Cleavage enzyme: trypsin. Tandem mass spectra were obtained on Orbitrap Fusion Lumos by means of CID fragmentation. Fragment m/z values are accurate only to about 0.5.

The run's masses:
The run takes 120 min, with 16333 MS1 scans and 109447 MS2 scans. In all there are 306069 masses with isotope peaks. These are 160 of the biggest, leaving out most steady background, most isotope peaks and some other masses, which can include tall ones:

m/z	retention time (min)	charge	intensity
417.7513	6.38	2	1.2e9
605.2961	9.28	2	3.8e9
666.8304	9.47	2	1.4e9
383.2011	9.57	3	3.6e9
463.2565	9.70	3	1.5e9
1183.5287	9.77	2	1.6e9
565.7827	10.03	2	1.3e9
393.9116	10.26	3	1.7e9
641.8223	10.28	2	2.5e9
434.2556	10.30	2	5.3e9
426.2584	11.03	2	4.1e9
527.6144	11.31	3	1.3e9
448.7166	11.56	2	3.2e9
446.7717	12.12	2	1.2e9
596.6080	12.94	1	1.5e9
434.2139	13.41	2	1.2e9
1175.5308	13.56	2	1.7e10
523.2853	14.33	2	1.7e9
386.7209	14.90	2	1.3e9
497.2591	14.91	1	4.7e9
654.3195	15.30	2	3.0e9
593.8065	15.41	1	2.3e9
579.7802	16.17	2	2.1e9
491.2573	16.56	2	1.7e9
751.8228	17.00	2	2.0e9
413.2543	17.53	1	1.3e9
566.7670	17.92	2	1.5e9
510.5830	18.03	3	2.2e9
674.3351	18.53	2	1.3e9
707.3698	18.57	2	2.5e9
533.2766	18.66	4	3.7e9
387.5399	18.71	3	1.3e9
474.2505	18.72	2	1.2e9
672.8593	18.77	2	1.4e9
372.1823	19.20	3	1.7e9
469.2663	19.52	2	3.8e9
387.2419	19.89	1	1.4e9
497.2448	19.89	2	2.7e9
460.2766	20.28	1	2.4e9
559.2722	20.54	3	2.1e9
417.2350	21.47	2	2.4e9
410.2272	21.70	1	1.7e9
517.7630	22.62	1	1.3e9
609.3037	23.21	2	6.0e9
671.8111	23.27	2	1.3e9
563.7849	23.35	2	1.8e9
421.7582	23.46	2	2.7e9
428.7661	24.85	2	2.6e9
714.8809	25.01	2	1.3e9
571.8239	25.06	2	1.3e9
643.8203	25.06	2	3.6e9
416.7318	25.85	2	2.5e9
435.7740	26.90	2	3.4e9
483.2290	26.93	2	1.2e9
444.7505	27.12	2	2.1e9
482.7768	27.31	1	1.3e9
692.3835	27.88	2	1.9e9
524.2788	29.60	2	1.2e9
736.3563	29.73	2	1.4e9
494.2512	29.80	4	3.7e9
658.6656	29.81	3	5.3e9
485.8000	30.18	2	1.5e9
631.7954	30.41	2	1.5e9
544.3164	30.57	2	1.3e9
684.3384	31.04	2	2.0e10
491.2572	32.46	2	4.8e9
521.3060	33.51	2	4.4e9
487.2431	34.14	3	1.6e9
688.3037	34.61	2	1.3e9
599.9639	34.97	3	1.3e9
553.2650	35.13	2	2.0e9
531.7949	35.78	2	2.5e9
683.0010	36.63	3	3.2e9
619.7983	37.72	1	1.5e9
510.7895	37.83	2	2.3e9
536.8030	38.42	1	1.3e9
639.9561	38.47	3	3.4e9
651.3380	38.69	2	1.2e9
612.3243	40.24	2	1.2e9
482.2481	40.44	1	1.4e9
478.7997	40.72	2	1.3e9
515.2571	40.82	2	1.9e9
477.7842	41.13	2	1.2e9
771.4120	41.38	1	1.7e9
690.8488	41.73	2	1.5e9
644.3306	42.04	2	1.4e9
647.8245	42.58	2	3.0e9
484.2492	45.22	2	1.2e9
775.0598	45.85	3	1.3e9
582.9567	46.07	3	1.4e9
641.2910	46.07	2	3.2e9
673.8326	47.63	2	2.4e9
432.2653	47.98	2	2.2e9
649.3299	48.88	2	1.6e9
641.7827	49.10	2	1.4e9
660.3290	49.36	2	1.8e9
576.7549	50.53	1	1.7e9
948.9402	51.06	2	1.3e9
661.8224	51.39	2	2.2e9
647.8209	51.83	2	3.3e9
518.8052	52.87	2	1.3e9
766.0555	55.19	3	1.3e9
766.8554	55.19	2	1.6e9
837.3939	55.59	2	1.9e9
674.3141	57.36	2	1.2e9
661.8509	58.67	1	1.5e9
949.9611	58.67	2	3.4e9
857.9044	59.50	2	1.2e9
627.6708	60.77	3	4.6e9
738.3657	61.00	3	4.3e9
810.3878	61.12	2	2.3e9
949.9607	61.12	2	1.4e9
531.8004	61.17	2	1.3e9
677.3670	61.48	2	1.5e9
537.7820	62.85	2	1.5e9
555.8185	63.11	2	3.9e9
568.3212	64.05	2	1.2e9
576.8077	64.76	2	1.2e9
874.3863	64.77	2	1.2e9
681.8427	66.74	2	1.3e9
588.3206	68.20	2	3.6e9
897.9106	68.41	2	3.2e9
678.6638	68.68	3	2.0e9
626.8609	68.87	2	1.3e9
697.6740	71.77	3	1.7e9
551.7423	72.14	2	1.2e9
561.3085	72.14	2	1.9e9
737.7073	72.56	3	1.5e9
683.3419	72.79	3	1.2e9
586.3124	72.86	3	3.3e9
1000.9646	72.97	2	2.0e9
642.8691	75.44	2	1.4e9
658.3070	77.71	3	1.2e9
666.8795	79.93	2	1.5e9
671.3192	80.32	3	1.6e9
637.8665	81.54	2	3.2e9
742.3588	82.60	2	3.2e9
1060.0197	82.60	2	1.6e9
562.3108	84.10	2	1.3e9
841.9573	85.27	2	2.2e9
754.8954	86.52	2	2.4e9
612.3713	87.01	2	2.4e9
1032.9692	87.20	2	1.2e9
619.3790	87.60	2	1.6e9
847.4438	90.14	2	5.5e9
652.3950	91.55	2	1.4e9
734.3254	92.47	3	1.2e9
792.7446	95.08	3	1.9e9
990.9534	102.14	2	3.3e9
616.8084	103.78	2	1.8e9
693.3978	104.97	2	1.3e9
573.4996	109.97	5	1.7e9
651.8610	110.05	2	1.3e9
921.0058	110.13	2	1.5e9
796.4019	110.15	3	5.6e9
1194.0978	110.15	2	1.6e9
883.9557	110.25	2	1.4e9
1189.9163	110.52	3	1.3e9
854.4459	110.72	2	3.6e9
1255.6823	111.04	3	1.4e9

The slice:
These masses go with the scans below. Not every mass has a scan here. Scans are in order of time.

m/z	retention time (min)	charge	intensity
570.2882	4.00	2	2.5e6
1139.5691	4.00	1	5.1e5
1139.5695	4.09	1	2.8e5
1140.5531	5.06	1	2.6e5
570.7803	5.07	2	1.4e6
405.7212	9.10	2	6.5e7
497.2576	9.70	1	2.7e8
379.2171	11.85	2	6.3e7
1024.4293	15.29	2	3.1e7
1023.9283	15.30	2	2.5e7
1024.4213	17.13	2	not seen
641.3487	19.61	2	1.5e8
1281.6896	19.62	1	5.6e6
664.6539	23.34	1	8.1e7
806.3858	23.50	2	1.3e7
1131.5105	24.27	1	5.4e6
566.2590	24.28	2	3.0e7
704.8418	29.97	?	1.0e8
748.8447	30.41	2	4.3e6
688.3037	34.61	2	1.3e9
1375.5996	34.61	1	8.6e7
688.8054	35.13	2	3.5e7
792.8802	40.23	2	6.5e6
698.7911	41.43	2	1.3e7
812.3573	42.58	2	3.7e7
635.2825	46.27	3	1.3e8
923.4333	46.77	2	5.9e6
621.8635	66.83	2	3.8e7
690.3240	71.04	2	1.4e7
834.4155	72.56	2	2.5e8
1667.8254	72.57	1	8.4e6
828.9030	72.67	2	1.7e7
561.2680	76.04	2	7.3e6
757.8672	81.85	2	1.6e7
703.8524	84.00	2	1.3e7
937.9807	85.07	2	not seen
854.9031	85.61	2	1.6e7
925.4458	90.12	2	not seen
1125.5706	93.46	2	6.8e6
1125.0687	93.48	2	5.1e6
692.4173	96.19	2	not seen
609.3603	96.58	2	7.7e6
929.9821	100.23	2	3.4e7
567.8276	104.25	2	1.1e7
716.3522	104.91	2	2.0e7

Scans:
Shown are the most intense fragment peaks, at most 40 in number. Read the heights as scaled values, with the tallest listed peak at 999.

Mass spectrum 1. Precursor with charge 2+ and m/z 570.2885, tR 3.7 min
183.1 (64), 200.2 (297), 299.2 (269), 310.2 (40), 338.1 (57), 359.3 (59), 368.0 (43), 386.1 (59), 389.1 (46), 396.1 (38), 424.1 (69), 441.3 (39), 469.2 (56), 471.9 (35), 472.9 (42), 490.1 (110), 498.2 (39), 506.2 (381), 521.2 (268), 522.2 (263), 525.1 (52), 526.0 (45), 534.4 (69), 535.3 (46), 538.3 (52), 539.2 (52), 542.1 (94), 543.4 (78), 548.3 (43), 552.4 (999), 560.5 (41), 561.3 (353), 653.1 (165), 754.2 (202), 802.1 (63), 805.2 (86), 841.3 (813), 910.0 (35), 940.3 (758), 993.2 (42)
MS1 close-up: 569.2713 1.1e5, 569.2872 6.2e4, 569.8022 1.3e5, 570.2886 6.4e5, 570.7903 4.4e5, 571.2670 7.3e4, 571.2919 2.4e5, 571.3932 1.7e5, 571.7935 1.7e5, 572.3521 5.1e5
Peak assignments:
m/z 389.1: y4+
m/z 490.1: y5+ +T
m/z 653.1: y6+ +Y
m/z 754.2: y7+ +T
m/z 841.3: y8+ +S
m/z 940.3: y9+ +V
m/z 299.2: b3+ +AQV
m/z 386.1: b4+ +S
m/z 993.2: b10+
m/z 183.1: b2-NH3+
m/z 368.0: b4-H2O+
m/z 469.2: b5-H2O+
m/z 200.2: b2+ or y2-H2O+
m/z 561.3: precursor-H2O++
Shortlist:
1. AQVSTYTNGAK - 99%

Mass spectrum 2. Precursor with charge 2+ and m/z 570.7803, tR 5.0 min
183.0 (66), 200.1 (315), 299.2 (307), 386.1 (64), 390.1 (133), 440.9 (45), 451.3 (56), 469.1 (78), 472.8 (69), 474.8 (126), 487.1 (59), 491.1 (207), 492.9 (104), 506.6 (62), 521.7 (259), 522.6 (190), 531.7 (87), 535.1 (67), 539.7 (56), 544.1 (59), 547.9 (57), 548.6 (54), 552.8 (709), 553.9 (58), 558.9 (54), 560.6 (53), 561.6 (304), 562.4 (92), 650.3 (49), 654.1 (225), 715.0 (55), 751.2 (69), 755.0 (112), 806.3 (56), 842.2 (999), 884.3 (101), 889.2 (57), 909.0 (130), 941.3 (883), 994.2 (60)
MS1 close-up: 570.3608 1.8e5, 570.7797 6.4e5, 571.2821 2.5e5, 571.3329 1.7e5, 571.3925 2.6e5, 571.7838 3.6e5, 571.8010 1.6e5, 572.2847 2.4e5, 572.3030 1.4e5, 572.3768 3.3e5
Peak assignments:
m/z 390.1: y4+
m/z 491.1: y5+ +T
m/z 654.1: y6+ +Y
m/z 755.0: y7+ +T
m/z 842.2: y8+ +S
m/z 941.3: y9+ +V
m/z 535.1: y10++ +Q
m/z 299.2: b3+ +AQV
m/z 386.1: b4+ +S
m/z 487.1: b5+ +T
m/z 650.3: b6+ +Y
m/z 751.2: b7+ +T
m/z 994.2: b10+ +N[Deamidated]GA
m/z 183.0: b2-NH3+
m/z 469.1: b5-H2O+
m/z 200.1: b2+ or y2-H2O+
m/z 561.6: precursor-H2O++
Shortlist:
1. AQVSTYTN[Deamidated]GAK - 95%

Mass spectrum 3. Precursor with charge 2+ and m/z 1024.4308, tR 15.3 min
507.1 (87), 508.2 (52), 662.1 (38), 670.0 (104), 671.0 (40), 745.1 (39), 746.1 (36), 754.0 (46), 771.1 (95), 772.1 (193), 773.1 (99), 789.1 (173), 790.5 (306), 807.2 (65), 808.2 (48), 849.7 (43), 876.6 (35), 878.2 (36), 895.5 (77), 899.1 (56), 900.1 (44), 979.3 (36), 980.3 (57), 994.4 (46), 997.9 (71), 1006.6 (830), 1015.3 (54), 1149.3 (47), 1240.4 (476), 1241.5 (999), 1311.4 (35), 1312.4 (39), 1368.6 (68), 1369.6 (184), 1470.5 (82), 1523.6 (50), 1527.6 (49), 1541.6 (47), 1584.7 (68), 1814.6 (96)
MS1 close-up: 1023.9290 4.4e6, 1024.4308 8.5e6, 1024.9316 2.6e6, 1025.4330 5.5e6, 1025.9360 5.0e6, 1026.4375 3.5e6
Peak assignments:
m/z 507.1: y5+
m/z 670.0: y6+ +Y
m/z 771.1: y7+ +T
m/z 1241.5: y11+
m/z 1312.4: y12+ +A
m/z 1369.6: y13+ +G
m/z 1470.5: y14+ +T
m/z 1527.6: y15+ +G
m/z 1584.7: y16+ +G
m/z 849.7: y17++ +N
m/z 807.2: b9+
m/z 1541.6: b15+
m/z 1814.6: b18+ +GTD
m/z 662.1: b7-NH3+
m/z 789.1: b9-H2O+
m/z 1523.6: b15-H2O+
m/z 671.0: y6+ M+1
Shortlist:
1. YDANGGTGAPEDQ[Deamidated]TYGTDSK - 85%
2. YDANGGTGAPEDQTYGTDSK as its M+1 isotope - 5%
The 1 Da shift has two readings: isotope or deamidation.

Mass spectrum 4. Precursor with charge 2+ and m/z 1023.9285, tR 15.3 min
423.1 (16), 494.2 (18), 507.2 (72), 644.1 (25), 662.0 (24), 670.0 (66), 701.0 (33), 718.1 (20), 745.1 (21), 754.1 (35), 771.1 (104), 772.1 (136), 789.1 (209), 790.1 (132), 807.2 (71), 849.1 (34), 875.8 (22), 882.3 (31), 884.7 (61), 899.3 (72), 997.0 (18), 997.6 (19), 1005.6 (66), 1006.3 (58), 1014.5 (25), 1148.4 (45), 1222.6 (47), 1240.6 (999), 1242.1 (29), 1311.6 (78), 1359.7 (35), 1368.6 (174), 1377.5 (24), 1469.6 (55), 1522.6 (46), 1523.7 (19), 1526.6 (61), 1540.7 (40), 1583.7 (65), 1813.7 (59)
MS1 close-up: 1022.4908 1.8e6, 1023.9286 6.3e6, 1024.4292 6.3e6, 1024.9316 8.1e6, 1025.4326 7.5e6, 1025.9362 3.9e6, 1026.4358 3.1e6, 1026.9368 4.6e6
Relative to scan 3, the neutral mass is about 1.00 Da lighter. Recurring here: that scan's b9+, y5+, y6+ and y7+.
Peak assignments:
m/z 507.2: y5+
m/z 670.0: y6+ +Y
m/z 771.1: y7+ +T
m/z 899.3: y8+ +Q
m/z 1014.5: y9+ +D
m/z 1240.6: y11+ +PE
m/z 1311.6: y12+ +A
m/z 1368.6: y13+ +G
m/z 1469.6: y14+ +T
m/z 1526.6: y15+ +G
m/z 1583.7: y16+ +G
m/z 884.7: y18++ +AN
m/z 807.2: b9+
m/z 1148.4: b12+ +PED
m/z 1377.5: b14+ +QT
m/z 1540.7: b15+ +Y
m/z 1813.7: b18+ +GTD
m/z 754.1: y7-NH3+
m/z 882.3: y8-NH3+
m/z 1222.6: y11-H2O+
m/z 875.8: y18-H2O++
m/z 662.0: b7-NH3+
m/z 718.1: b8-H2O+
m/z 789.1: b9-H2O+
m/z 1359.7: b14-H2O+
m/z 1522.6: b15-H2O+
Shortlist:
1. YDANGGTGAPEDQTYGTDSK - 99%

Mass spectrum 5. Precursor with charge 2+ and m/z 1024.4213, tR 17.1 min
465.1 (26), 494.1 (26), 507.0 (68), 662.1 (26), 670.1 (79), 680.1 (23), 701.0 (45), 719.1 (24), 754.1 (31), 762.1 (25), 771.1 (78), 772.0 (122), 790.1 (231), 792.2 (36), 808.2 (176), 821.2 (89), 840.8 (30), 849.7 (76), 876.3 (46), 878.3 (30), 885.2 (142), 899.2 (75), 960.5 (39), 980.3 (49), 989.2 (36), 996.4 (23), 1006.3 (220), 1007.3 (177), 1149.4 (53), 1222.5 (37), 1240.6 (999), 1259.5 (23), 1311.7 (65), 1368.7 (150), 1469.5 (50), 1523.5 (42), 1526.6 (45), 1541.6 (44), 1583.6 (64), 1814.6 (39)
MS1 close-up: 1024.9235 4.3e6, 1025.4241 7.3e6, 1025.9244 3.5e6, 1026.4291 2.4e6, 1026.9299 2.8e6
The same precursor as scan 3, but 2 min later. A modification may sit on another residue here, which would move the fragments between the two sites. Shared peaks include scan 3's b15+, b18+, y5+, y6+, y7+ and y17++.
Peak assignments:
m/z 507.0: y5+
m/z 670.1: y6+ +Y
m/z 771.1: y7+ +T
m/z 899.2: y8+ +Q
m/z 1240.6: y11+ +PED
m/z 1311.7: y12+ +A
m/z 1368.7: y13+ +G
m/z 1469.5: y14+ +T
m/z 1526.6: y15+ +G
m/z 1583.6: y16+ +G
m/z 792.2: y16++
m/z 849.7: y17++ +N[Deamidated]
m/z 885.2: y18++ +A
m/z 465.1: b4+
m/z 680.1: b7+ +GGT
m/z 808.2: b9+ +GA
m/z 1149.4: b12+ +PED
m/z 1541.6: b15+ +QTY
m/z 1814.6: b18+ +GTD
m/z 754.1: y7-NH3+
m/z 996.4: y9-H2O+
m/z 1222.5: y11-H2O+
m/z 840.8: y17-H2O++
m/z 876.3: y18-H2O++
m/z 662.1: b7-H2O+
m/z 719.1: b8-H2O+
m/z 790.1: b9-H2O+
m/z 1259.5: b13-H2O+
m/z 1523.5: b15-H2O+
m/z 494.1: a5+
m/z 1006.3: a11+
Shortlist:
1. YDAN[Deamidated]GGTGAPEDQTYGTDSK - 95%

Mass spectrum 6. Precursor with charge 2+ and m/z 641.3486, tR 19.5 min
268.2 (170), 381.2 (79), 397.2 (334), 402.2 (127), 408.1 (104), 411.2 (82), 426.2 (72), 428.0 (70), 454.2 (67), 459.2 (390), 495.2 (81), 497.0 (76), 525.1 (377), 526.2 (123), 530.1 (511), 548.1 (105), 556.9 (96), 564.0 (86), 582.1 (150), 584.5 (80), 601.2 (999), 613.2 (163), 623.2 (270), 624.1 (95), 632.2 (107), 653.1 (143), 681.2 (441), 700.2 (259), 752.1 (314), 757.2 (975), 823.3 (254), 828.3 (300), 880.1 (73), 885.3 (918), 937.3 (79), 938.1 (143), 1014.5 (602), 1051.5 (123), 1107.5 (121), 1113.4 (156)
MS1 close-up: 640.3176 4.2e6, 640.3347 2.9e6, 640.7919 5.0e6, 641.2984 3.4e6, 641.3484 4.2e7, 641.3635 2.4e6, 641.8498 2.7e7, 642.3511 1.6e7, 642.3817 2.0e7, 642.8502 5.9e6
Peak assignments:
m/z 402.2: y4+
m/z 459.2: y5+ +G
m/z 530.1: y6+ +A
m/z 601.2: y7+ +A
m/z 700.2: y8+ +V
m/z 757.2: y9+ +G
m/z 828.3: y10+ +A
m/z 885.3: y11+ +G
m/z 1014.5: y12+ +E
m/z 1113.4: y13+ +V
m/z 268.2: b3+ +PAV
m/z 397.2: b4+ +E
m/z 454.2: b5+ +G
m/z 525.1: b6+ +A
m/z 582.1: b7+ +G
m/z 681.2: b8+ +V
m/z 752.1: b9+ +A
m/z 823.3: b10+ +A
m/z 937.3: b12+ +GG
m/z 1107.5: b14+ +AV
m/z 548.1: y13-H2O++
m/z 426.2: a5+
m/z 497.0: a6+
m/z 632.2: precursor-H2O++
m/z 526.2: b6+ M+1
Shortlist:
1. PAVEGAGVAAGGAVR - 99%

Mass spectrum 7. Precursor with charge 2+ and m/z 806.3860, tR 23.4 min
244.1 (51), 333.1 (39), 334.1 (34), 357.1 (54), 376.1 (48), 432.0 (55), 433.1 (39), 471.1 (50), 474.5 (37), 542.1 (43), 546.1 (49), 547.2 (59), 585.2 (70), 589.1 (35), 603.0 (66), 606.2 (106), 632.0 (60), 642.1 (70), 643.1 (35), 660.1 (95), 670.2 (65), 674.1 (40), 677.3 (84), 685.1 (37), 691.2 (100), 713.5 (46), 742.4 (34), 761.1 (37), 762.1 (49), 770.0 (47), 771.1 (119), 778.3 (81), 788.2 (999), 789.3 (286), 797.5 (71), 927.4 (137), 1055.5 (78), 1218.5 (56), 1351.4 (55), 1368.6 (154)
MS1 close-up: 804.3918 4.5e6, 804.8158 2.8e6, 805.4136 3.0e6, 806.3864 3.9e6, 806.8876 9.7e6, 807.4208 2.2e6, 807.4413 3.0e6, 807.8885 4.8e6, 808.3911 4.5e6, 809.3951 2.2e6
Peak assignments:
m/z 244.1: y2+ +PK
m/z 357.1: y3+ +L
m/z 471.1: y4+ +N
m/z 542.1: y5+ +A
m/z 670.2: y6+ +Q
m/z 927.4: y8+ +QE
m/z 1055.5: y9+ +Q
m/z 1218.5: y10+ +Y
m/z 685.1: b5+
m/z 1368.6: b11+
m/z 376.1: b3-H2O+
m/z 1351.4: b11-NH3+
m/z 797.5: precursor-H2O++
Shortlist:
1. YTEYQQEQANLPK - 99%

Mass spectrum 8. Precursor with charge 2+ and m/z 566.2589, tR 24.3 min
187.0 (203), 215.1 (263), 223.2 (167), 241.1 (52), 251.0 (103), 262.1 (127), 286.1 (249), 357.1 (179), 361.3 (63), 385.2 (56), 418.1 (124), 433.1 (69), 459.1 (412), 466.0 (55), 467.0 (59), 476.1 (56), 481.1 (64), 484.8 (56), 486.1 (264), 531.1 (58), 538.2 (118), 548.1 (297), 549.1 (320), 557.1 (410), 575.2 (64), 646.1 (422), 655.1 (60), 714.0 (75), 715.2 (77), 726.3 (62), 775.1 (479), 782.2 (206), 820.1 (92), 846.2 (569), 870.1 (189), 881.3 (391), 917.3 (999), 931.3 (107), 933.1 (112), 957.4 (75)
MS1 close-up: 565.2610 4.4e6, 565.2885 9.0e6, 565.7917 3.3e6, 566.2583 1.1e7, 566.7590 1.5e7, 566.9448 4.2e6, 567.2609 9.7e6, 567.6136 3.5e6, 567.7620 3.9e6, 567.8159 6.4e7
Peak assignments:
m/z 262.1: y2+ +SR
m/z 361.3: y3+ +V
m/z 418.1: y4+ +G
m/z 646.1: y5+ +C[Nethylmaleimide]
m/z 775.1: y6+ +E
m/z 846.2: y7+ +A
m/z 917.3: y8+ +A
m/z 459.1: y8++
m/z 215.1: b2+ +DV
m/z 286.1: b3+ +A
m/z 357.1: b4+ +A
m/z 486.1: b5+ +E
m/z 714.0: b6+ +C[Nethylmaleimide]
m/z 870.1: b8+ +GV
m/z 957.4: b9+ +S
m/z 187.0: a2+
m/z 557.1: precursor-H2O++
Shortlist:
1. DVAAEC[Nethylmaleimide]GVSR - 99%

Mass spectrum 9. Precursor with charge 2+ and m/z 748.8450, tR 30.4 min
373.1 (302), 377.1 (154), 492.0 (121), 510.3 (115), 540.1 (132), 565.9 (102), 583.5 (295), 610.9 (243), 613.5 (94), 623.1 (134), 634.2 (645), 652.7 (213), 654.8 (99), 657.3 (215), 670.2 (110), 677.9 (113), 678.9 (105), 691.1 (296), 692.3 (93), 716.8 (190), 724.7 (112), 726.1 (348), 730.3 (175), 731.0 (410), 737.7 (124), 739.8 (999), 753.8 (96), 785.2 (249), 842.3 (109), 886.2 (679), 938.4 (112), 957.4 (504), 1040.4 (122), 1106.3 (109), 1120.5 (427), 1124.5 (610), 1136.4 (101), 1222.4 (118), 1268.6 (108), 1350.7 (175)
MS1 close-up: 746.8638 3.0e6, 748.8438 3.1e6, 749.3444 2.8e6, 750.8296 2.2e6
Peak assignments:
m/z 373.1: y3+ +PEK
m/z 510.3: y4+ +H
m/z 657.3: y5+ +F
m/z 785.2: y6+ +Q
m/z 886.2: y7+ +T
m/z 957.4: y8+ +A
m/z 1120.5: y9+ +Y
m/z 634.2: y10++ +F
m/z 377.1: b3+ +DNF
m/z 540.1: b4+ +Y
m/z 1124.5: b9+
m/z 1350.7: b11+ +PE
m/z 1106.3: b9-H2O+
m/z 739.8: precursor-H2O++
Shortlist:
1. DNFYATQFHPEK - 99%

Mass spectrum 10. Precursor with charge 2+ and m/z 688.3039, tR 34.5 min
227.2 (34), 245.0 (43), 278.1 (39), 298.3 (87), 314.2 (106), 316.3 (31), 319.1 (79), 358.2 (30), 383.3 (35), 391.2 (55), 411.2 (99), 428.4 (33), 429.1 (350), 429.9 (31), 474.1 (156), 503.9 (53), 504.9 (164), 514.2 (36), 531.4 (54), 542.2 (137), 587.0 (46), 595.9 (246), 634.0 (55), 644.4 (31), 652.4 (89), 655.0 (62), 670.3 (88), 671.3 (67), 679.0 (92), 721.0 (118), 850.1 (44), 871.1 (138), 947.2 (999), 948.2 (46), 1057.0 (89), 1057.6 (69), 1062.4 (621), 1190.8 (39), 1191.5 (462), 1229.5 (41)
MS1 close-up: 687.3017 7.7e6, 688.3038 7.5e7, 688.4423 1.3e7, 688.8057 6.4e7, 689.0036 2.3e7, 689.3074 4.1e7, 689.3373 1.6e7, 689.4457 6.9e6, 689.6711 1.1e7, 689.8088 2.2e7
Peak assignments:
m/z 319.1: y3+ +GDK
m/z 504.9: y4+ +W
m/z 634.0: y5+ +E
m/z 721.0: y6+ +S
m/z 850.1: y7+ +E
m/z 947.2: y8+ +P
m/z 474.1: y8++
m/z 1062.4: y9+ +D
m/z 531.4: y9++
m/z 1191.5: y10+ +E
m/z 595.9: y10++
m/z 652.4: y11++ +L
m/z 314.2: b3+ +ALE
m/z 429.1: b4+ +D
m/z 655.0: b6+ +PE
m/z 871.1: b8+ +SE
m/z 1057.0: b9+ +W
m/z 1229.5: b11+ +GD
m/z 245.0: y2-NH3+
m/z 587.0: y10-H2O++
m/z 411.2: b4-H2O+
m/z 679.0: precursor-H2O++
m/z 948.2: y8+ M+1
Shortlist:
1. ALEDPESEWGDK - 99%

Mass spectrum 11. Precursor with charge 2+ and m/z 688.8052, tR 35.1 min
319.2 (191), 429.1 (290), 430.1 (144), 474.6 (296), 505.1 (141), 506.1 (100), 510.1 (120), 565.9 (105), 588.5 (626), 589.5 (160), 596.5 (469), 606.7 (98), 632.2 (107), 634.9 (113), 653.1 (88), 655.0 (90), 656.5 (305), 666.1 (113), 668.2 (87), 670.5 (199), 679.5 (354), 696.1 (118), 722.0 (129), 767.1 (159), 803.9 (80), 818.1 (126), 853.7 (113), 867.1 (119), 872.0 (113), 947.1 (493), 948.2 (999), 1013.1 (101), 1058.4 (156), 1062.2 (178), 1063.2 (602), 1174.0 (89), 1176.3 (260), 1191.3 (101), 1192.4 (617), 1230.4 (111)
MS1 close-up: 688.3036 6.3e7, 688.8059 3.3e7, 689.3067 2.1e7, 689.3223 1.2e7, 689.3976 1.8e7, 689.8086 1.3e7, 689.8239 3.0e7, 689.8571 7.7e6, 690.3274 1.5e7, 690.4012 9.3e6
Peak assignments:
m/z 319.2: y3+ +GDK
m/z 505.1: y4+ +W
m/z 947.1: y8+
m/z 1062.2: y9+ +D
m/z 1191.3: y10+ +E
m/z 596.5: y10++
m/z 429.1: b4+
m/z 655.0: b6+ +PE
m/z 679.5: precursor-H2O++
Shortlist:
1. ALEDPESEWGDK as its M+1 isotope - 99%

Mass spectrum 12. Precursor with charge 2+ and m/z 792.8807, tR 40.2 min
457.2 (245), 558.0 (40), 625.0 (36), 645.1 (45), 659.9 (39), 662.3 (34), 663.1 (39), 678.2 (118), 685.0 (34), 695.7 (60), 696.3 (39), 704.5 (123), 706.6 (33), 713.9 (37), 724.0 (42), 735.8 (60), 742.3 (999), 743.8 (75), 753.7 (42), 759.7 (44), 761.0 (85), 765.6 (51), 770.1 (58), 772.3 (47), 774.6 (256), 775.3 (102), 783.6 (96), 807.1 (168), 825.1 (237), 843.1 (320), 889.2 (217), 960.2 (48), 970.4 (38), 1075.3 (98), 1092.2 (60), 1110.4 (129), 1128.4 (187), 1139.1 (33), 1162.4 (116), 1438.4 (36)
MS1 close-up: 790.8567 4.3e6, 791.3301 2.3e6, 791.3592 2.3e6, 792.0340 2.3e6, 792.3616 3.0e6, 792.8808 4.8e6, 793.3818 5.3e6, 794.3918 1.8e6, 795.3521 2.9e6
Peak assignments:
m/z 457.2: y4+
m/z 558.0: y5+ +T
m/z 645.1: y6+ +S
m/z 742.3: y7+ +P
m/z 889.2: y8+ +F
m/z 960.2: y9+ +A
m/z 1075.3: y10+ +N[Deamidated]
m/z 1162.4: y11+ +S
m/z 663.1: y12++ +Y
m/z 713.9: y13++ +T
m/z 625.0: b6+
m/z 696.3: b7+ +A
m/z 843.1: b8+ +F
m/z 1128.4: b11+ +PST
m/z 1438.4: b14+ +PVN
m/z 678.2: b7-H2O+
m/z 825.1: b8-H2O+
m/z 1110.4: b11-H2O+
m/z 783.6: precursor-H2O++
Shortlist:
1. ASTYSN[Deamidated]AFPSTPVNK - 99%

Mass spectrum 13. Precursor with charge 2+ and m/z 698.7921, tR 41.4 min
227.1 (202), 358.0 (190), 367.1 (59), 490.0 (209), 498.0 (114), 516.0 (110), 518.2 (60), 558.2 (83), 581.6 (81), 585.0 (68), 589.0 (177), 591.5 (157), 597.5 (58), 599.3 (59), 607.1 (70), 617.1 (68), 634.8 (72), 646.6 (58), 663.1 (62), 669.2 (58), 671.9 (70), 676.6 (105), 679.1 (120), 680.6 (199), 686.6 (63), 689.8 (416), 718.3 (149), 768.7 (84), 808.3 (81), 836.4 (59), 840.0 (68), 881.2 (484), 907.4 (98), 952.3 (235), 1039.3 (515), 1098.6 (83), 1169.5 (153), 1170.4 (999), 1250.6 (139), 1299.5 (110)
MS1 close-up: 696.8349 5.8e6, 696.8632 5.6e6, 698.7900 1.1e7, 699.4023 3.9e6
Peak assignments:
m/z 490.0: y3+ +C[Nethylmaleimide]DK
m/z 589.0: y4+ +V
m/z 718.3: y5+ +E
m/z 881.2: y6+ +Y
m/z 952.3: y7+ +A
m/z 1039.3: y8+ +S
m/z 1170.4: y9+ +M
m/z 1299.5: y10+ +E
m/z 227.1: b2+ +PE
m/z 358.0: b3+ +M
m/z 516.0: b5+ +SA
m/z 679.1: b6+ +Y
m/z 808.3: b7+ +E
m/z 907.4: b8+ +V
m/z 1250.6: b10+ +C[Nethylmaleimide]D
m/z 498.0: b5-H2O+
m/z 689.8: precursor-H2O++
Shortlist:
1. PEMSAYEVC[Nethylmaleimide]DK - 99%

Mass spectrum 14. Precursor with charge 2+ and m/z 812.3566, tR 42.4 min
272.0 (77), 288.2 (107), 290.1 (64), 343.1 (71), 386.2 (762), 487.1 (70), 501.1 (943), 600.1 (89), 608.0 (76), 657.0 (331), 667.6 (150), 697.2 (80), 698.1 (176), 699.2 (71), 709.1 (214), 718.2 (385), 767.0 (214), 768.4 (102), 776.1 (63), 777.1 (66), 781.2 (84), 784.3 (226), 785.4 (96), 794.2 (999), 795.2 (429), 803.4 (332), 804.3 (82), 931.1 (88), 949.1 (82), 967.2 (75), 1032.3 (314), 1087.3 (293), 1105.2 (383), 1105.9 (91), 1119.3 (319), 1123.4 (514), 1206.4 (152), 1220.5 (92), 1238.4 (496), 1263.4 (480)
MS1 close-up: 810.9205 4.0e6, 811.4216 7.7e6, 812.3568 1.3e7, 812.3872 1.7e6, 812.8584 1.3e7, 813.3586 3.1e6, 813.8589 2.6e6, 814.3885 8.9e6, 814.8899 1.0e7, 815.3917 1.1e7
Peak assignments:
m/z 386.2: y3+ +PNR
m/z 501.1: y4+ +D
m/z 600.1: y5+ +V
m/z 657.0: y6+ +G
m/z 804.3: y7+ +F
m/z 1032.3: y8+ +C[Nethylmaleimide]
m/z 1119.3: y9+ +S
m/z 1206.4: y10+ +S
m/z 1263.4: y11+ +G
m/z 667.6: y12++ +A
m/z 718.2: y13++ +T
m/z 290.1: b3+ +STT
m/z 967.2: b9+
m/z 1123.4: b11+ +GV
m/z 1238.4: b12+ +D
m/z 343.1: b4-H2O+
m/z 487.1: b6-H2O+
m/z 949.1: b9-H2O+
m/z 1220.5: b12-H2O+
m/z 803.4: precursor-H2O++
Shortlist:
1. STTAGSSC[Nethylmaleimide]FGVDPNR - 99%

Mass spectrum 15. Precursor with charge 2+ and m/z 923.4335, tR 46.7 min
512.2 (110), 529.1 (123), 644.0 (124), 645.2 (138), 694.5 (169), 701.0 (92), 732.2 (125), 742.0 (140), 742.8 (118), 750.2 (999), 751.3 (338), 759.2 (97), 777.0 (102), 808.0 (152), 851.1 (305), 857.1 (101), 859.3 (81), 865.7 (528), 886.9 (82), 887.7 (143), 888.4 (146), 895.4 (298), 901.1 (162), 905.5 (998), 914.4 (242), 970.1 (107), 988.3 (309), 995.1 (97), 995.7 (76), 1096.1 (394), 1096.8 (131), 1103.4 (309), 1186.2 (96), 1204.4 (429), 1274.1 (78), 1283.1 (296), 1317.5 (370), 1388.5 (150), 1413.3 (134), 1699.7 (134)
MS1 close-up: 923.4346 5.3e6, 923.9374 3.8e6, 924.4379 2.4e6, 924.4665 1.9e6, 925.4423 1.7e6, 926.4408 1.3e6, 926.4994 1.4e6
Peak assignments:
m/z 750.2: y8+
m/z 851.1: y9+ +T
m/z 988.3: y10+ +H
m/z 1103.4: y11+ +D
m/z 1204.4: y12+ +T
m/z 1317.5: y13+ +L
m/z 1388.5: y14+ +A
m/z 865.7: y17++ +NDL
m/z 529.1: b5+
m/z 995.1: b9+
m/z 1096.1: b10+ +T
m/z 1413.3: b13+ +PGY
m/z 1699.7: b17+
m/z 732.2: y8-H2O+
m/z 512.2: b5-NH3+
m/z 914.4: precursor-H2O++
m/z 751.3: y8+ M+1
Shortlist:
1. DNDLALTDHTPGYGSAAK - 99%

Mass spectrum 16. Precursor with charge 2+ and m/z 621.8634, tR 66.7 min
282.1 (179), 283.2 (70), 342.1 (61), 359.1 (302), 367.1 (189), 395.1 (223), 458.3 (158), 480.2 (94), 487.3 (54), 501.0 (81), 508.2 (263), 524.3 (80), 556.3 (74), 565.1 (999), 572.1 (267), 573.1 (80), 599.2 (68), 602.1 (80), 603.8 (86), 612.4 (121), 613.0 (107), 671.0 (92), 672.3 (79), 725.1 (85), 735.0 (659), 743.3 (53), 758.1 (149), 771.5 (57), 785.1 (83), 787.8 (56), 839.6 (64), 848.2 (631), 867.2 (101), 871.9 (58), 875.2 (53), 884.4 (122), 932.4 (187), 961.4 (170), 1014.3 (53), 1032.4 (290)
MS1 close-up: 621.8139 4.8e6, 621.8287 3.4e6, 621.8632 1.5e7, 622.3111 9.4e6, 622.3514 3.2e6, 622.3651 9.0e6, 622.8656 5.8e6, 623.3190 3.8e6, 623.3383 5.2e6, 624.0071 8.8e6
Peak assignments:
m/z 359.1: y3+ +PSR
m/z 458.3: y4+ +V
m/z 572.1: y5+ +N
m/z 735.0: y6+ +Y
m/z 848.2: y7+ +L
m/z 961.4: y8+ +I
m/z 1032.4: y9+ +A
m/z 565.1: y10++ +P
m/z 282.1: b3+ +IPA
m/z 395.1: b4+ +I
m/z 508.2: b5+ +L
m/z 884.4: b8+ +YNV
m/z 342.1: y3-NH3+
m/z 1014.3: y9-H2O+
m/z 556.3: y10-H2O++
m/z 367.1: a4+
m/z 480.2: a5+
m/z 613.0: precursor-H2O++
m/z 573.1: y5+ M+1
Shortlist:
1. IPAILYNVPSR - 99%

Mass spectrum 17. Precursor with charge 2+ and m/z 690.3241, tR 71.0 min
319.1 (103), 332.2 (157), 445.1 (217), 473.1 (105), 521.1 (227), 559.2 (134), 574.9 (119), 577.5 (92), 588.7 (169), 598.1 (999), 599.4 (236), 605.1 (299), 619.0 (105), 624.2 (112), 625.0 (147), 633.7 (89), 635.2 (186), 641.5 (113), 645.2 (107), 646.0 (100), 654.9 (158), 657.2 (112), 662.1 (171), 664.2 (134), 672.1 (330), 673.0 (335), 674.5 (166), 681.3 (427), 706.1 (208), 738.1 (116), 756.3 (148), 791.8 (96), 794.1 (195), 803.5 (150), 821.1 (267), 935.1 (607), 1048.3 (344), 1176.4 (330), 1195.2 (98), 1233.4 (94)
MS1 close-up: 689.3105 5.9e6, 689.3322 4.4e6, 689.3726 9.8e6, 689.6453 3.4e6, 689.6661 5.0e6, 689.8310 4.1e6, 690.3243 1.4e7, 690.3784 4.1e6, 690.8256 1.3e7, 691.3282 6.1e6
Peak assignments:
m/z 319.1: y2+ +HY
m/z 521.1: y4+ +MA
m/z 635.2: y5+ +N
m/z 706.1: y6+ +A
m/z 821.1: y7+ +D
m/z 935.1: y8+ +N
m/z 1048.3: y9+ +L
m/z 1195.2: y10+ +F
m/z 598.1: y10++
m/z 654.9: y11++ +L
m/z 332.2: b3+ +ALF
m/z 445.1: b4+ +L
m/z 559.2: b5+ +N
m/z 657.2: b6-NH3+
m/z 681.3: precursor-H2O++
Shortlist:
1. ALFLNDANMAHY - 99%

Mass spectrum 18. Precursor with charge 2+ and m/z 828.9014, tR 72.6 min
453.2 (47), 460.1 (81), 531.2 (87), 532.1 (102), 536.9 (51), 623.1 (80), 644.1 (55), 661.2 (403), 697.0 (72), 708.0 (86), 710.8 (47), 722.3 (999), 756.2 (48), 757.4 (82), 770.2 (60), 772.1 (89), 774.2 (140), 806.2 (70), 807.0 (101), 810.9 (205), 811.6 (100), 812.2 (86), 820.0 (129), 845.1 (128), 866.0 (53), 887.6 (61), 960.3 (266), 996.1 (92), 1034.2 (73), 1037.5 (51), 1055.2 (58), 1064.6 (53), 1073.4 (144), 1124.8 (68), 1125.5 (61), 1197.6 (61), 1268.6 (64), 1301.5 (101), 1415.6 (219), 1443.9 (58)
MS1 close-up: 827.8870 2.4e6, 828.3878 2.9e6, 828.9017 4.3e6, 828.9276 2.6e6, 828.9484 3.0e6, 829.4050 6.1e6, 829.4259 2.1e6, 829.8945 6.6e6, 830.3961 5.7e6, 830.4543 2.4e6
Peak assignments:
m/z 532.1: y5+
m/z 661.2: y6+ +E
m/z 774.2: y7+ +I
m/z 845.1: y8+ +A
m/z 960.3: y9+ +D
m/z 1073.4: y10+ +I
m/z 1301.5: y11+ +C[Nethylmaleimide]
m/z 1415.6: y12+ +N
m/z 708.0: y12++
m/z 772.1: y13++ +Q
m/z 697.0: b5+
m/z 812.2: b6+ +D
m/z 996.1: b8+ +AI
m/z 1125.5: b9+ +E
m/z 644.1: y6-NH3+
m/z 756.2: y7-H2O+
m/z 1055.2: y10-H2O+
m/z 866.0: b7-NH3+
m/z 820.0: precursor-H2O++
Shortlist:
1. LQNC[Nethylmaleimide]IDAIENGVSR - 99%

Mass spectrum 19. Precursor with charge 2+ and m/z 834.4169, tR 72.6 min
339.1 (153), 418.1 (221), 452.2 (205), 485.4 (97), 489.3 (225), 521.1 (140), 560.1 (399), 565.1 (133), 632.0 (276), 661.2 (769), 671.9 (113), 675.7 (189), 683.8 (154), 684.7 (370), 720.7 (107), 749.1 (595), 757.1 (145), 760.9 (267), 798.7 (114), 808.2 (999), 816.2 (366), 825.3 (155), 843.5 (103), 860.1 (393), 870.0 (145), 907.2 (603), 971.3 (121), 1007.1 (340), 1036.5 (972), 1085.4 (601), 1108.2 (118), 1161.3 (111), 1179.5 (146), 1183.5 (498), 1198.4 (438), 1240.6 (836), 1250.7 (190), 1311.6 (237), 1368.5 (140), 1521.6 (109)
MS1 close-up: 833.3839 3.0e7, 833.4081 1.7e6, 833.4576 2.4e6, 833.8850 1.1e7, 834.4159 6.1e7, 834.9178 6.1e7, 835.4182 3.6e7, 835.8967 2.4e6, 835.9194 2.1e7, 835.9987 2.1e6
Peak assignments:
m/z 418.1: y4+
m/z 489.3: y5+ +A
m/z 560.1: y6+ +A
m/z 661.2: y7+ +T
m/z 808.2: y8+ +F
m/z 907.2: y9+ +V
m/z 1036.5: y10+ +E
m/z 1183.5: y11+ +F
m/z 1240.6: y12+ +G
m/z 1368.5: y13+ +Q
m/z 684.7: y13++
m/z 749.1: y14++ +E
m/z 798.7: y15++ +V
m/z 485.4: b5+
m/z 632.0: b6+ +F
m/z 860.1: b8+ +EV
m/z 1007.1: b9+ +F
m/z 1108.2: b10+ +T
m/z 1179.5: b11+ +A
m/z 1521.6: b15+
m/z 675.7: y13-H2O++
m/z 1161.3: b11-H2O+
m/z 825.3: precursor-H2O++
Shortlist:
1. AVEQGFEVFTAAEAAK - 99%

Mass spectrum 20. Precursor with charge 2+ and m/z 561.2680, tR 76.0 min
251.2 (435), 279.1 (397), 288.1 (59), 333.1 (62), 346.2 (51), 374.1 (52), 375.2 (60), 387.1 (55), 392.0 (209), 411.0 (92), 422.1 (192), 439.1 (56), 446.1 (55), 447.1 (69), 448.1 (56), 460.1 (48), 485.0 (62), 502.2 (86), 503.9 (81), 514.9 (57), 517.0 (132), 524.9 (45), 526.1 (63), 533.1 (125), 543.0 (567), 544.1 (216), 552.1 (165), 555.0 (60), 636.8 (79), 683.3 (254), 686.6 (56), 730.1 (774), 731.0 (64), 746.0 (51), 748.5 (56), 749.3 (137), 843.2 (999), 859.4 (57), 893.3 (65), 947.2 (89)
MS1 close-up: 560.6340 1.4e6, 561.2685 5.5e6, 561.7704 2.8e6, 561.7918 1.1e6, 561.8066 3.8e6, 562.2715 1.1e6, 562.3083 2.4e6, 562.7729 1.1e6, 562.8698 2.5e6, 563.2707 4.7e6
Peak assignments:
m/z 288.1: y2+ +IR
m/z 387.1: y3+ +V
m/z 502.2: y4+ +D
m/z 730.1: y5+ +C[Nethylmaleimide]
m/z 843.2: y6+ +I
m/z 422.1: y6++
m/z 503.9: y7++ +Y
m/z 279.1: b2+ +DY
m/z 392.0: b3+ +I
m/z 947.2: b7+
m/z 374.1: b3-H2O+
m/z 251.2: a2+ or y4++
m/z 552.1: precursor-H2O++
m/z 731.0: y5+ M+1
Shortlist:
1. DYIC[Nethylmaleimide]DVIR - 99%

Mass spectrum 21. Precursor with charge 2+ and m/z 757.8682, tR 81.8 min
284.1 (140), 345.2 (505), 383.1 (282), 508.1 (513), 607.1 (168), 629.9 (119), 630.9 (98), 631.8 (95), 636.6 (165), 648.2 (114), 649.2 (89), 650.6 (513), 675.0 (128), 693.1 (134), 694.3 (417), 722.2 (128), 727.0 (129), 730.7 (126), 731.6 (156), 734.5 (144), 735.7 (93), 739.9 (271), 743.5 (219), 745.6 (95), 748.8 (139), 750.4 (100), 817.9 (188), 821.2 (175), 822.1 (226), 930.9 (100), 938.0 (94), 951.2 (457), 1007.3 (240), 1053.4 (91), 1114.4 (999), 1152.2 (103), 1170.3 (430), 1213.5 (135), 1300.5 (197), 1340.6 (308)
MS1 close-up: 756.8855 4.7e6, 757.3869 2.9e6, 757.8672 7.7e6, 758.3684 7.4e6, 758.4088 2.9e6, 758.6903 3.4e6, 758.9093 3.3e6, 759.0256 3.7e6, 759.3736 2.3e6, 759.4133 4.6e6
Peak assignments:
m/z 345.2: y3+ +GIR
m/z 508.1: y4+ +Y
m/z 694.3: y5+ +W
m/z 822.1: y6+ +Q
m/z 951.2: y7+ +E
m/z 1114.4: y8+ +Y
m/z 1213.5: y9+ +V
m/z 607.1: y9++
m/z 1300.5: y10+ +S
m/z 650.6: y10++
m/z 693.1: b6+
m/z 821.2: b7+ +Q
m/z 1007.3: b8+ +W
m/z 1170.3: b9+ +Y
m/z 1340.6: b11+ +GI
m/z 284.1: b3-H2O+
m/z 383.1: b4-H2O+
m/z 1152.2: b9-H2O+
m/z 748.8: precursor-H2O++
Shortlist:
1. DVSVYEQWYGIR - 99%

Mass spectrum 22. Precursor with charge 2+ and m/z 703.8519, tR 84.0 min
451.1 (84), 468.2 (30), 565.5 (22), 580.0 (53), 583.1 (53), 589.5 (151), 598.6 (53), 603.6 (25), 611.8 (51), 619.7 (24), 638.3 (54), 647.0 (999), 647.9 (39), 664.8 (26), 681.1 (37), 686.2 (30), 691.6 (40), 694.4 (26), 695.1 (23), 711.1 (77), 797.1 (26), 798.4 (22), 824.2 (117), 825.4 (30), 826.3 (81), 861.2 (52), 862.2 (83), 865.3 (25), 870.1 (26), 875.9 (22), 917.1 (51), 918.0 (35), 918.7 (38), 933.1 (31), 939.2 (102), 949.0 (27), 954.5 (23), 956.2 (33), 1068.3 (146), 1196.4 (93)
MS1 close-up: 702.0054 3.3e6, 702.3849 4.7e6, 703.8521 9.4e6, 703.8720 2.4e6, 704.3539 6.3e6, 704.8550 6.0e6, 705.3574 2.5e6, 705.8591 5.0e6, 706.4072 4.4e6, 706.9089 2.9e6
Peak assignments:
m/z 451.1: y3+ +YLR
m/z 580.0: y4+ +E
m/z 711.1: y5+ +M
m/z 824.2: y6+ +L
m/z 1068.3: y8+ +ED
m/z 1196.4: y9+ +Q
m/z 598.6: y9++
m/z 647.0: y10++ +P
m/z 468.2: b4+
m/z 583.1: b5+ +D
m/z 956.2: b8+ +LME
m/z 589.5: y9-H2O++
m/z 939.2: y7+ or b8-NH3+
Shortlist:
1. IPQEDLMEYLR - 99%

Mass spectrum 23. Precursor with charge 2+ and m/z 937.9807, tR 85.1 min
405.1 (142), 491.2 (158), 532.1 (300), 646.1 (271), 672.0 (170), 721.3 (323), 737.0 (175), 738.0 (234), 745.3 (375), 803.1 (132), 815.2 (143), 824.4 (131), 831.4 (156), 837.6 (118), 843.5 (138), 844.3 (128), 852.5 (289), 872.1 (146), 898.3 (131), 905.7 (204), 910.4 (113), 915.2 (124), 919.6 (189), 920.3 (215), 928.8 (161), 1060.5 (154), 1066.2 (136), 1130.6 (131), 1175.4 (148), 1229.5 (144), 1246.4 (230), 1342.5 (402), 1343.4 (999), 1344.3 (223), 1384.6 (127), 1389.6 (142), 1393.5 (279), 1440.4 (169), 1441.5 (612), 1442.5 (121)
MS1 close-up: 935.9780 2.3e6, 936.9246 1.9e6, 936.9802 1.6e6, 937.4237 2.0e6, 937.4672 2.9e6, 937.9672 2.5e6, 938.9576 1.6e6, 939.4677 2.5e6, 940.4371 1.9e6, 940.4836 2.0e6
Peak assignments:
m/z 532.1: y4+
m/z 646.1: y5+ +N
m/z 745.3: y6+ +V
m/z 1060.5: y9+ +TDV
m/z 1175.4: y10+ +D
m/z 1246.4: y11+ +A
m/z 1393.5: y12+ +M[Oxidation]
m/z 815.2: b8+
m/z 1130.6: b11+ +TDV
m/z 1229.5: b12+ +V
m/z 1343.4: b13+ +N
m/z 898.3: b9-H2O+
m/z 1440.4: b14-H2O+
m/z 1441.5: b14-NH3+
m/z 928.8: precursor-H2O++
m/z 1344.3: b13+ M+1
m/z 1442.5: b14-NH3+ M+1
Shortlist:
1. IGVLVM[Oxidation]ADTDVVNDEIR - 99%

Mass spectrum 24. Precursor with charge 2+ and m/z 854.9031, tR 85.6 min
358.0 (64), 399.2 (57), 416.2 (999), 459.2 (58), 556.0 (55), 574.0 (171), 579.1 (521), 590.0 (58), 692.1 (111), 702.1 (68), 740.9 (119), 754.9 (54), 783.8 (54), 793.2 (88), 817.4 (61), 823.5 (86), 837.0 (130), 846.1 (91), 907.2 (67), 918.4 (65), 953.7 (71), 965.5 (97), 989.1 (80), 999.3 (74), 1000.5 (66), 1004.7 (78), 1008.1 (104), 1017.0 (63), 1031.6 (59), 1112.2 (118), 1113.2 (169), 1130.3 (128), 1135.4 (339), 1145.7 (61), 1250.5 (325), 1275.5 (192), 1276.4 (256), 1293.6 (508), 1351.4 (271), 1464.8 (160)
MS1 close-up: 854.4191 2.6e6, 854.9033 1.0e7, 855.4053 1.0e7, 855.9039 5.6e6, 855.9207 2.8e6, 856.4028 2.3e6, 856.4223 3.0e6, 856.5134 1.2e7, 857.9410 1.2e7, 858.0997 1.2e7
Peak assignments:
m/z 416.2: y4+
m/z 579.1: y5+ +Y
m/z 692.1: y6+ +L
m/z 793.2: y7+ +T
m/z 907.2: y8+ +N
m/z 1135.4: y9+ +C[Nethylmaleimide]
m/z 1250.5: y10+ +D
m/z 1351.4: y11+ +T
m/z 1464.8: y12+ +L
m/z 358.0: b3+ +PFL
m/z 459.2: b4+ +T
m/z 574.0: b5+ +D
m/z 1017.0: b8+ +C[Nethylmaleimide]NT
m/z 1130.3: b9+ +L
m/z 1293.6: b10+ +Y
m/z 399.2: y4-NH3+
m/z 556.0: b5-H2O+
m/z 999.3: b8-H2O+
m/z 1112.2: b9-H2O+
m/z 1113.2: b9-NH3+
m/z 1275.5: b10-H2O+
m/z 1276.4: b10-NH3+
Shortlist:
1. PFLTDC[Nethylmaleimide]NTLYPGSR - 99%

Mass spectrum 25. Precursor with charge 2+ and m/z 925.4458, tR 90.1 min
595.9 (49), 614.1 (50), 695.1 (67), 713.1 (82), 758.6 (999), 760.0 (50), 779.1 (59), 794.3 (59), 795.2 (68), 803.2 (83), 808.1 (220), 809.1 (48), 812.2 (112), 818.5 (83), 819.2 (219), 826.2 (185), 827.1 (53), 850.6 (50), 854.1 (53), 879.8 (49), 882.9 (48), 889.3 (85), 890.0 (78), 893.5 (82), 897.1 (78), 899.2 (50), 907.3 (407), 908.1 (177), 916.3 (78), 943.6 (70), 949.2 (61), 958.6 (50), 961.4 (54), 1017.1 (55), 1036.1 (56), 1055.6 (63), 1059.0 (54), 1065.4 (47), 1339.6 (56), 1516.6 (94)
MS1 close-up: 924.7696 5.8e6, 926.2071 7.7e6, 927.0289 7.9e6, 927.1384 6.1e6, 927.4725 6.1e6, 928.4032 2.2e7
Peak assignments:
m/z 758.6: y13++
m/z 808.1: y14++ +V
m/z 907.3: b8+
m/z 889.3: b8-H2O+ or y15++
m/z 908.1: b8+ M+1
Shortlist:
1. AYVPLSEM[Oxidation]FGYATDLR as its M+1 isotope - 40%
2. another sequence or form - 60%

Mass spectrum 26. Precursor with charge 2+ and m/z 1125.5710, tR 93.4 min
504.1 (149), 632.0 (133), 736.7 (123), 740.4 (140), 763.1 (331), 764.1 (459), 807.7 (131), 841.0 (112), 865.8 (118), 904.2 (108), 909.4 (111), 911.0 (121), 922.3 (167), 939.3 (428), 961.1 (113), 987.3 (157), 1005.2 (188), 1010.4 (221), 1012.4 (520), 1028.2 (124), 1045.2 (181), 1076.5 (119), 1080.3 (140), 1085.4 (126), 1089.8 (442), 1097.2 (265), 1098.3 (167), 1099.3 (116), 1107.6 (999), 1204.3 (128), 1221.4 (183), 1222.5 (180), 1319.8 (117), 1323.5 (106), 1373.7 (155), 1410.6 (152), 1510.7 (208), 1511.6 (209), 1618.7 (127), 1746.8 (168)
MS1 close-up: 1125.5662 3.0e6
Peak assignments:
m/z 504.1: y4+
m/z 632.0: y5+ +Q
m/z 763.1: y6+ +M
m/z 1005.2: y8+ +EI
m/z 1221.4: y10+ +SE
m/z 1510.7: y13+ +TST
m/z 1012.4: y18++
m/z 1373.7: b13+
m/z 987.3: y8-H2O+
m/z 909.4: b9-H2O+
m/z 1010.4: b10-H2O+
m/z 1511.6: y13+ M+1
Shortlist:
1. LIAVTQLTSTSEEIMQNDQK as its M+1 isotope - 85%
2. another sequence or form - 15%

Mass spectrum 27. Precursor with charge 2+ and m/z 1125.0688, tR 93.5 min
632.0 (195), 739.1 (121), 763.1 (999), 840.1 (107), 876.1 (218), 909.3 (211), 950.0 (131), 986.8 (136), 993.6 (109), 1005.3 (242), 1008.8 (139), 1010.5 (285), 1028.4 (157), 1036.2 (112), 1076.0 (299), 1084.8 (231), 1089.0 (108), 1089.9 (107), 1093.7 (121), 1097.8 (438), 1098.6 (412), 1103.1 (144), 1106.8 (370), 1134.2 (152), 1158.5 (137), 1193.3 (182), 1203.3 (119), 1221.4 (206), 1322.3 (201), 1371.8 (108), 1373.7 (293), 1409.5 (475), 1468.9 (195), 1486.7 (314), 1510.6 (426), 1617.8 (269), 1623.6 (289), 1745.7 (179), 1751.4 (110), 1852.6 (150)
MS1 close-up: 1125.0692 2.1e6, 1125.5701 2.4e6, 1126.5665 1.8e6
Peak assignments:
m/z 632.0: y5+
m/z 763.1: y6+ +M
m/z 876.1: y7+ +I
m/z 1005.3: y8+ +E
m/z 1134.2: y9+ +E
m/z 1221.4: y10+ +S
m/z 1322.3: y11+ +T
m/z 1409.5: y12+ +S
m/z 1510.6: y13+ +T
m/z 1623.6: y14+ +L
m/z 1852.6: y16+ +TQ
m/z 739.1: b7+
m/z 1028.4: b10+ +TST
m/z 1373.7: b13+ +SEE
m/z 1486.7: b14+ +I
m/z 1617.8: b15+ +M
m/z 1745.7: b16+ +Q
m/z 1203.3: y10-H2O+
m/z 909.3: b9-H2O+
m/z 1010.5: b10-H2O+
Shortlist:
1. LIAVTQLTSTSEEIMQNDQK - 99%

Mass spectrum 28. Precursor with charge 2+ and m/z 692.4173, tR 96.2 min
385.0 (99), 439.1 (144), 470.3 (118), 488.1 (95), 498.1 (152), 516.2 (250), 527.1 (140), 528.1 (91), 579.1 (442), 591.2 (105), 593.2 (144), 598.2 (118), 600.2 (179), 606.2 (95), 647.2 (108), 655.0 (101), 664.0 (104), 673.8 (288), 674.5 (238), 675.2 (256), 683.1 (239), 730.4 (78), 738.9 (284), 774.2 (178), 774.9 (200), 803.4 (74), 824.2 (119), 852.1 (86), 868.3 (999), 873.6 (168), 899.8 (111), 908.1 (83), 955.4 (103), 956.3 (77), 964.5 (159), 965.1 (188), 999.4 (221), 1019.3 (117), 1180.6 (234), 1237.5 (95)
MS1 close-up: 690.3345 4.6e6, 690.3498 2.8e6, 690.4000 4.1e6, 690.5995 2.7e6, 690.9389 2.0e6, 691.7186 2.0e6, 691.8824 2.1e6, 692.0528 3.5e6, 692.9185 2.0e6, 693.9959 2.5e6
Peak assignments:
m/z 470.3: y4+
m/z 868.3: y8+
m/z 999.4: y9+ +M
m/z 606.2: y11++ +IV
m/z 385.0: b4+
m/z 516.2: b5+ +M
m/z 1237.5: b12+
m/z 498.1: b5-H2O+
m/z 488.1: a5+
m/z 683.1: precursor-H2O++
Shortlist:
1. ATIVMPTVTPLIK - 75%
2. another sequence or form - 25%

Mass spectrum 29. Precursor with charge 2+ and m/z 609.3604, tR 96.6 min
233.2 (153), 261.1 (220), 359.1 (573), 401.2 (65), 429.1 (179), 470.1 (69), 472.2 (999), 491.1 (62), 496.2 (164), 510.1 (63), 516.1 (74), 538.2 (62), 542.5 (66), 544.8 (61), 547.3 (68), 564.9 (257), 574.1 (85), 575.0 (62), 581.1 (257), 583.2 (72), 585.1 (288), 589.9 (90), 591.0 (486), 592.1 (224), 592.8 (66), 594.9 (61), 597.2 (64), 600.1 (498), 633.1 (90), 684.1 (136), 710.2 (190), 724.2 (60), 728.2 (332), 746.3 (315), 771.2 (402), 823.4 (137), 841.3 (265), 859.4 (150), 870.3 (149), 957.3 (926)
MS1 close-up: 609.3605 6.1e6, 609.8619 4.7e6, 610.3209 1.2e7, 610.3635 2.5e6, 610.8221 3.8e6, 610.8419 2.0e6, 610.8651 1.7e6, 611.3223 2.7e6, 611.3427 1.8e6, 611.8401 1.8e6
Peak assignments:
m/z 359.1: y3+ +PDK
m/z 472.2: y4+ +L
m/z 585.1: y5+ +L
m/z 684.1: y6+ +V
m/z 771.2: y7+ +S
m/z 870.3: y8+ +V
m/z 957.3: y9+ +S
m/z 261.1: b2+ +IF
m/z 633.1: b6+
m/z 746.3: b7+ +L
m/z 859.4: b8+ +L
m/z 470.1: y9-H2O++
m/z 429.1: b4-H2O+
m/z 516.1: b5-H2O+
m/z 728.2: b7-H2O+
m/z 841.3: b8-H2O+
m/z 233.2: a2+
m/z 600.1: precursor-H2O++
Shortlist:
1. IFSVSVLLPDK - 99%

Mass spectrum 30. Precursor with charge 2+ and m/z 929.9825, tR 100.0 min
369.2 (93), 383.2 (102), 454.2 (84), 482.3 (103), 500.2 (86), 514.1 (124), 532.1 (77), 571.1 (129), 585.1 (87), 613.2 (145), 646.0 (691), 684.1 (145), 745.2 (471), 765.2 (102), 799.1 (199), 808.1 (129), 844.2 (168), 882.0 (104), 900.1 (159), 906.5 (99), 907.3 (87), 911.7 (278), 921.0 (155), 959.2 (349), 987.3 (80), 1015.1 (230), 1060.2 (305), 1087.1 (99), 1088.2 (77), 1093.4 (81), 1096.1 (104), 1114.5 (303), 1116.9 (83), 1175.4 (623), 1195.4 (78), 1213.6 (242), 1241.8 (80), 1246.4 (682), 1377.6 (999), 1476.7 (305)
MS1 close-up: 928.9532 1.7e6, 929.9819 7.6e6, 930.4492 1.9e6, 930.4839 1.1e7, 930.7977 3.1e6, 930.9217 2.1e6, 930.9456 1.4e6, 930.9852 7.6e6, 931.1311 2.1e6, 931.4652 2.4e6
Compared with scan 23, the neutral mass is about 16.00 Da lighter. Shared peaks include that scan's y4+, y5+, y6+, y9+, y10+ and y11+. Shifted by that mass: scan 23's b8+ to 799.1, b11+ to 1114.5, b12+ to 1213.6, y12+ to 1377.6.
Peak assignments:
m/z 532.1: y4+
m/z 646.0: y5+ +N
m/z 745.2: y6+ +V
m/z 844.2: y7+ +V
m/z 959.2: y8+ +D
m/z 1060.2: y9+ +T
m/z 1175.4: y10+ +D
m/z 1246.4: y11+ +A
m/z 1377.6: y12+ +M
m/z 1476.7: y13+ +V
m/z 383.2: b4+
m/z 482.3: b5+ +V
m/z 613.2: b6+ +M
m/z 684.1: b7+ +A
m/z 799.1: b8+ +D
m/z 900.1: b9+ +T
m/z 1015.1: b10+ +D
m/z 1114.5: b11+ +V
m/z 1213.6: b12+ +V
m/z 514.1: y4-H2O+
m/z 1195.4: b12-H2O+
m/z 454.2: a5+
m/z 585.1: a6+
m/z 987.3: a10+
m/z 921.0: precursor-H2O++
Shortlist:
1. IGVLVMADTDVVNDEIR - 99%

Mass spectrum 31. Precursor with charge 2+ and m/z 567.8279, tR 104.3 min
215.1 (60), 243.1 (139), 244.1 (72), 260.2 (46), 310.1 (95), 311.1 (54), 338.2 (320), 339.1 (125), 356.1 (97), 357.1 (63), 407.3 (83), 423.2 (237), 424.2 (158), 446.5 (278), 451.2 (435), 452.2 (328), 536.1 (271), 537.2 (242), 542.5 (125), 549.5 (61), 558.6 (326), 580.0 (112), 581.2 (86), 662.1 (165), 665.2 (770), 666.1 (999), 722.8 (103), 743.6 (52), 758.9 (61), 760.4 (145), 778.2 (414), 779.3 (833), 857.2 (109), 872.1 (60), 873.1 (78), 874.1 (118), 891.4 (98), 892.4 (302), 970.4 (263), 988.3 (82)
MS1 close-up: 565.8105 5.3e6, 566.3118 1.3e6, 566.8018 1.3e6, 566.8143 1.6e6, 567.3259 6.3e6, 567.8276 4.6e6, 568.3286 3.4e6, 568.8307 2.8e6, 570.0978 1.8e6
Peak assignments:
m/z 260.2: y2+ +IK
m/z 407.3: y3+ +F
m/z 536.1: y4+ +E
m/z 665.2: y5+ +E
m/z 778.2: y6+ +I
m/z 891.4: y7+ +I
m/z 243.1: b2+ +EL
m/z 356.1: b3+ +I
m/z 874.1: b7+
m/z 338.2: b3-H2O+
m/z 451.2: b4-H2O+
m/z 215.1: a2+
Shortlist:
1. ELIIEEFIK as its M+1 isotope - 99%

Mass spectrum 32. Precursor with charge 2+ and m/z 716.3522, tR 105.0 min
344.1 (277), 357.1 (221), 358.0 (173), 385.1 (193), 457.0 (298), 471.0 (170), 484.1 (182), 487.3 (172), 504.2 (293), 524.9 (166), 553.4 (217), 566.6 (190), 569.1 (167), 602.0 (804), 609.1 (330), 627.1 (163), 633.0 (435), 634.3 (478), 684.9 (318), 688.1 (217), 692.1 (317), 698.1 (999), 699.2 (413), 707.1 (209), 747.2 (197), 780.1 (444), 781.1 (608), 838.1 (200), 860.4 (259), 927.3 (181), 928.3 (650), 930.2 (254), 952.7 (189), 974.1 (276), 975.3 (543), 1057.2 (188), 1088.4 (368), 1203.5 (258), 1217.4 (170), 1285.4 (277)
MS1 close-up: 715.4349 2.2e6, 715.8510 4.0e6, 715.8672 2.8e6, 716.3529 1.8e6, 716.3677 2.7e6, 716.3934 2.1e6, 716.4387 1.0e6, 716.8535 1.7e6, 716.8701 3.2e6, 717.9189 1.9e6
Peak assignments:
m/z 633.0: y5+
m/z 780.1: y6+ +F
m/z 602.0: y9++ +FQF
m/z 357.1: y3-H2O+
m/z 504.2: y4+ or b4+
m/z 927.3: y7+ or b7+
Shortlist:
1. EVFQFFEEISR as its M+1 isotope - 85%
2. another sequence or form - 15%

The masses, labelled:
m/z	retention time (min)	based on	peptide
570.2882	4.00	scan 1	AQVSTYTNGAK
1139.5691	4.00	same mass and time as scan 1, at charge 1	AQVSTYTNGAK
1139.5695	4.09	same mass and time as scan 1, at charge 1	AQVSTYTNGAK
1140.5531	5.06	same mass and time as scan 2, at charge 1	AQVSTYTN[Deamidated]GAK
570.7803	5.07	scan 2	AQVSTYTN[Deamidated]GAK
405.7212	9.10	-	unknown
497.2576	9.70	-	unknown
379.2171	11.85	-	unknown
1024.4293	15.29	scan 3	YDANGGTGAPEDQ[Deamidated]TYGTDSK
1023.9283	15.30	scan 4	YDANGGTGAPEDQTYGTDSK
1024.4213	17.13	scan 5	YDAN[Deamidated]GGTGAPEDQTYGTDSK
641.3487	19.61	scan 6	PAVEGAGVAAGGAVR
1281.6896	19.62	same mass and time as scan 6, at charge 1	PAVEGAGVAAGGAVR
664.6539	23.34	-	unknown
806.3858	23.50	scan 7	YTEYQQEQANLPK
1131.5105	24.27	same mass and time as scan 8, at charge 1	DVAAEC[Nethylmaleimide]GVSR
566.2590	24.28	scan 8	DVAAEC[Nethylmaleimide]GVSR
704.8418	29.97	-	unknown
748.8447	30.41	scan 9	DNFYATQFHPEK
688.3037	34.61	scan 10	ALEDPESEWGDK
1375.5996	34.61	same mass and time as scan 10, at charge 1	ALEDPESEWGDK
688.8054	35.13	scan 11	ALEDPESEWGDK as its M+1 isotope
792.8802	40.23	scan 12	ASTYSN[Deamidated]AFPSTPVNK
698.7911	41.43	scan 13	PEMSAYEVC[Nethylmaleimide]DK
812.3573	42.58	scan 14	STTAGSSC[Nethylmaleimide]FGVDPNR
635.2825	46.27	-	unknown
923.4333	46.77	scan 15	DNDLALTDHTPGYGSAAK
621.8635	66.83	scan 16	IPAILYNVPSR
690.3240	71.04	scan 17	ALFLNDANMAHY
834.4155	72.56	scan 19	AVEQGFEVFTAAEAAK
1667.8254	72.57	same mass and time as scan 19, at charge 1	AVEQGFEVFTAAEAAK
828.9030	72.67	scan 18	LQNC[Nethylmaleimide]IDAIENGVSR
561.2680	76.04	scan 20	DYIC[Nethylmaleimide]DVIR
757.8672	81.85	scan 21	DVSVYEQWYGIR
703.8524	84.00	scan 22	IPQEDLMEYLR
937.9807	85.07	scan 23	IGVLVM[Oxidation]ADTDVVNDEIR
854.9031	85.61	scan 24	PFLTDC[Nethylmaleimide]NTLYPGSR
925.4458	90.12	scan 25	AYVPLSEM[Oxidation]FGYATDLR as its M+1 isotope (only a guess)
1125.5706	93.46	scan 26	LIAVTQLTSTSEEIMQNDQK as its M+1 isotope
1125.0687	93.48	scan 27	LIAVTQLTSTSEEIMQNDQK
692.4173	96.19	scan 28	ATIVMPTVTPLIK (uncertain)
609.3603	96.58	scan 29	IFSVSVLLPDK
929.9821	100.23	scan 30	IGVLVMADTDVVNDEIR
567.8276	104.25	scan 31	ELIIEEFIK as its M+1 isotope
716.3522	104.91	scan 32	EVFQFFEEISR as its M+1 isotope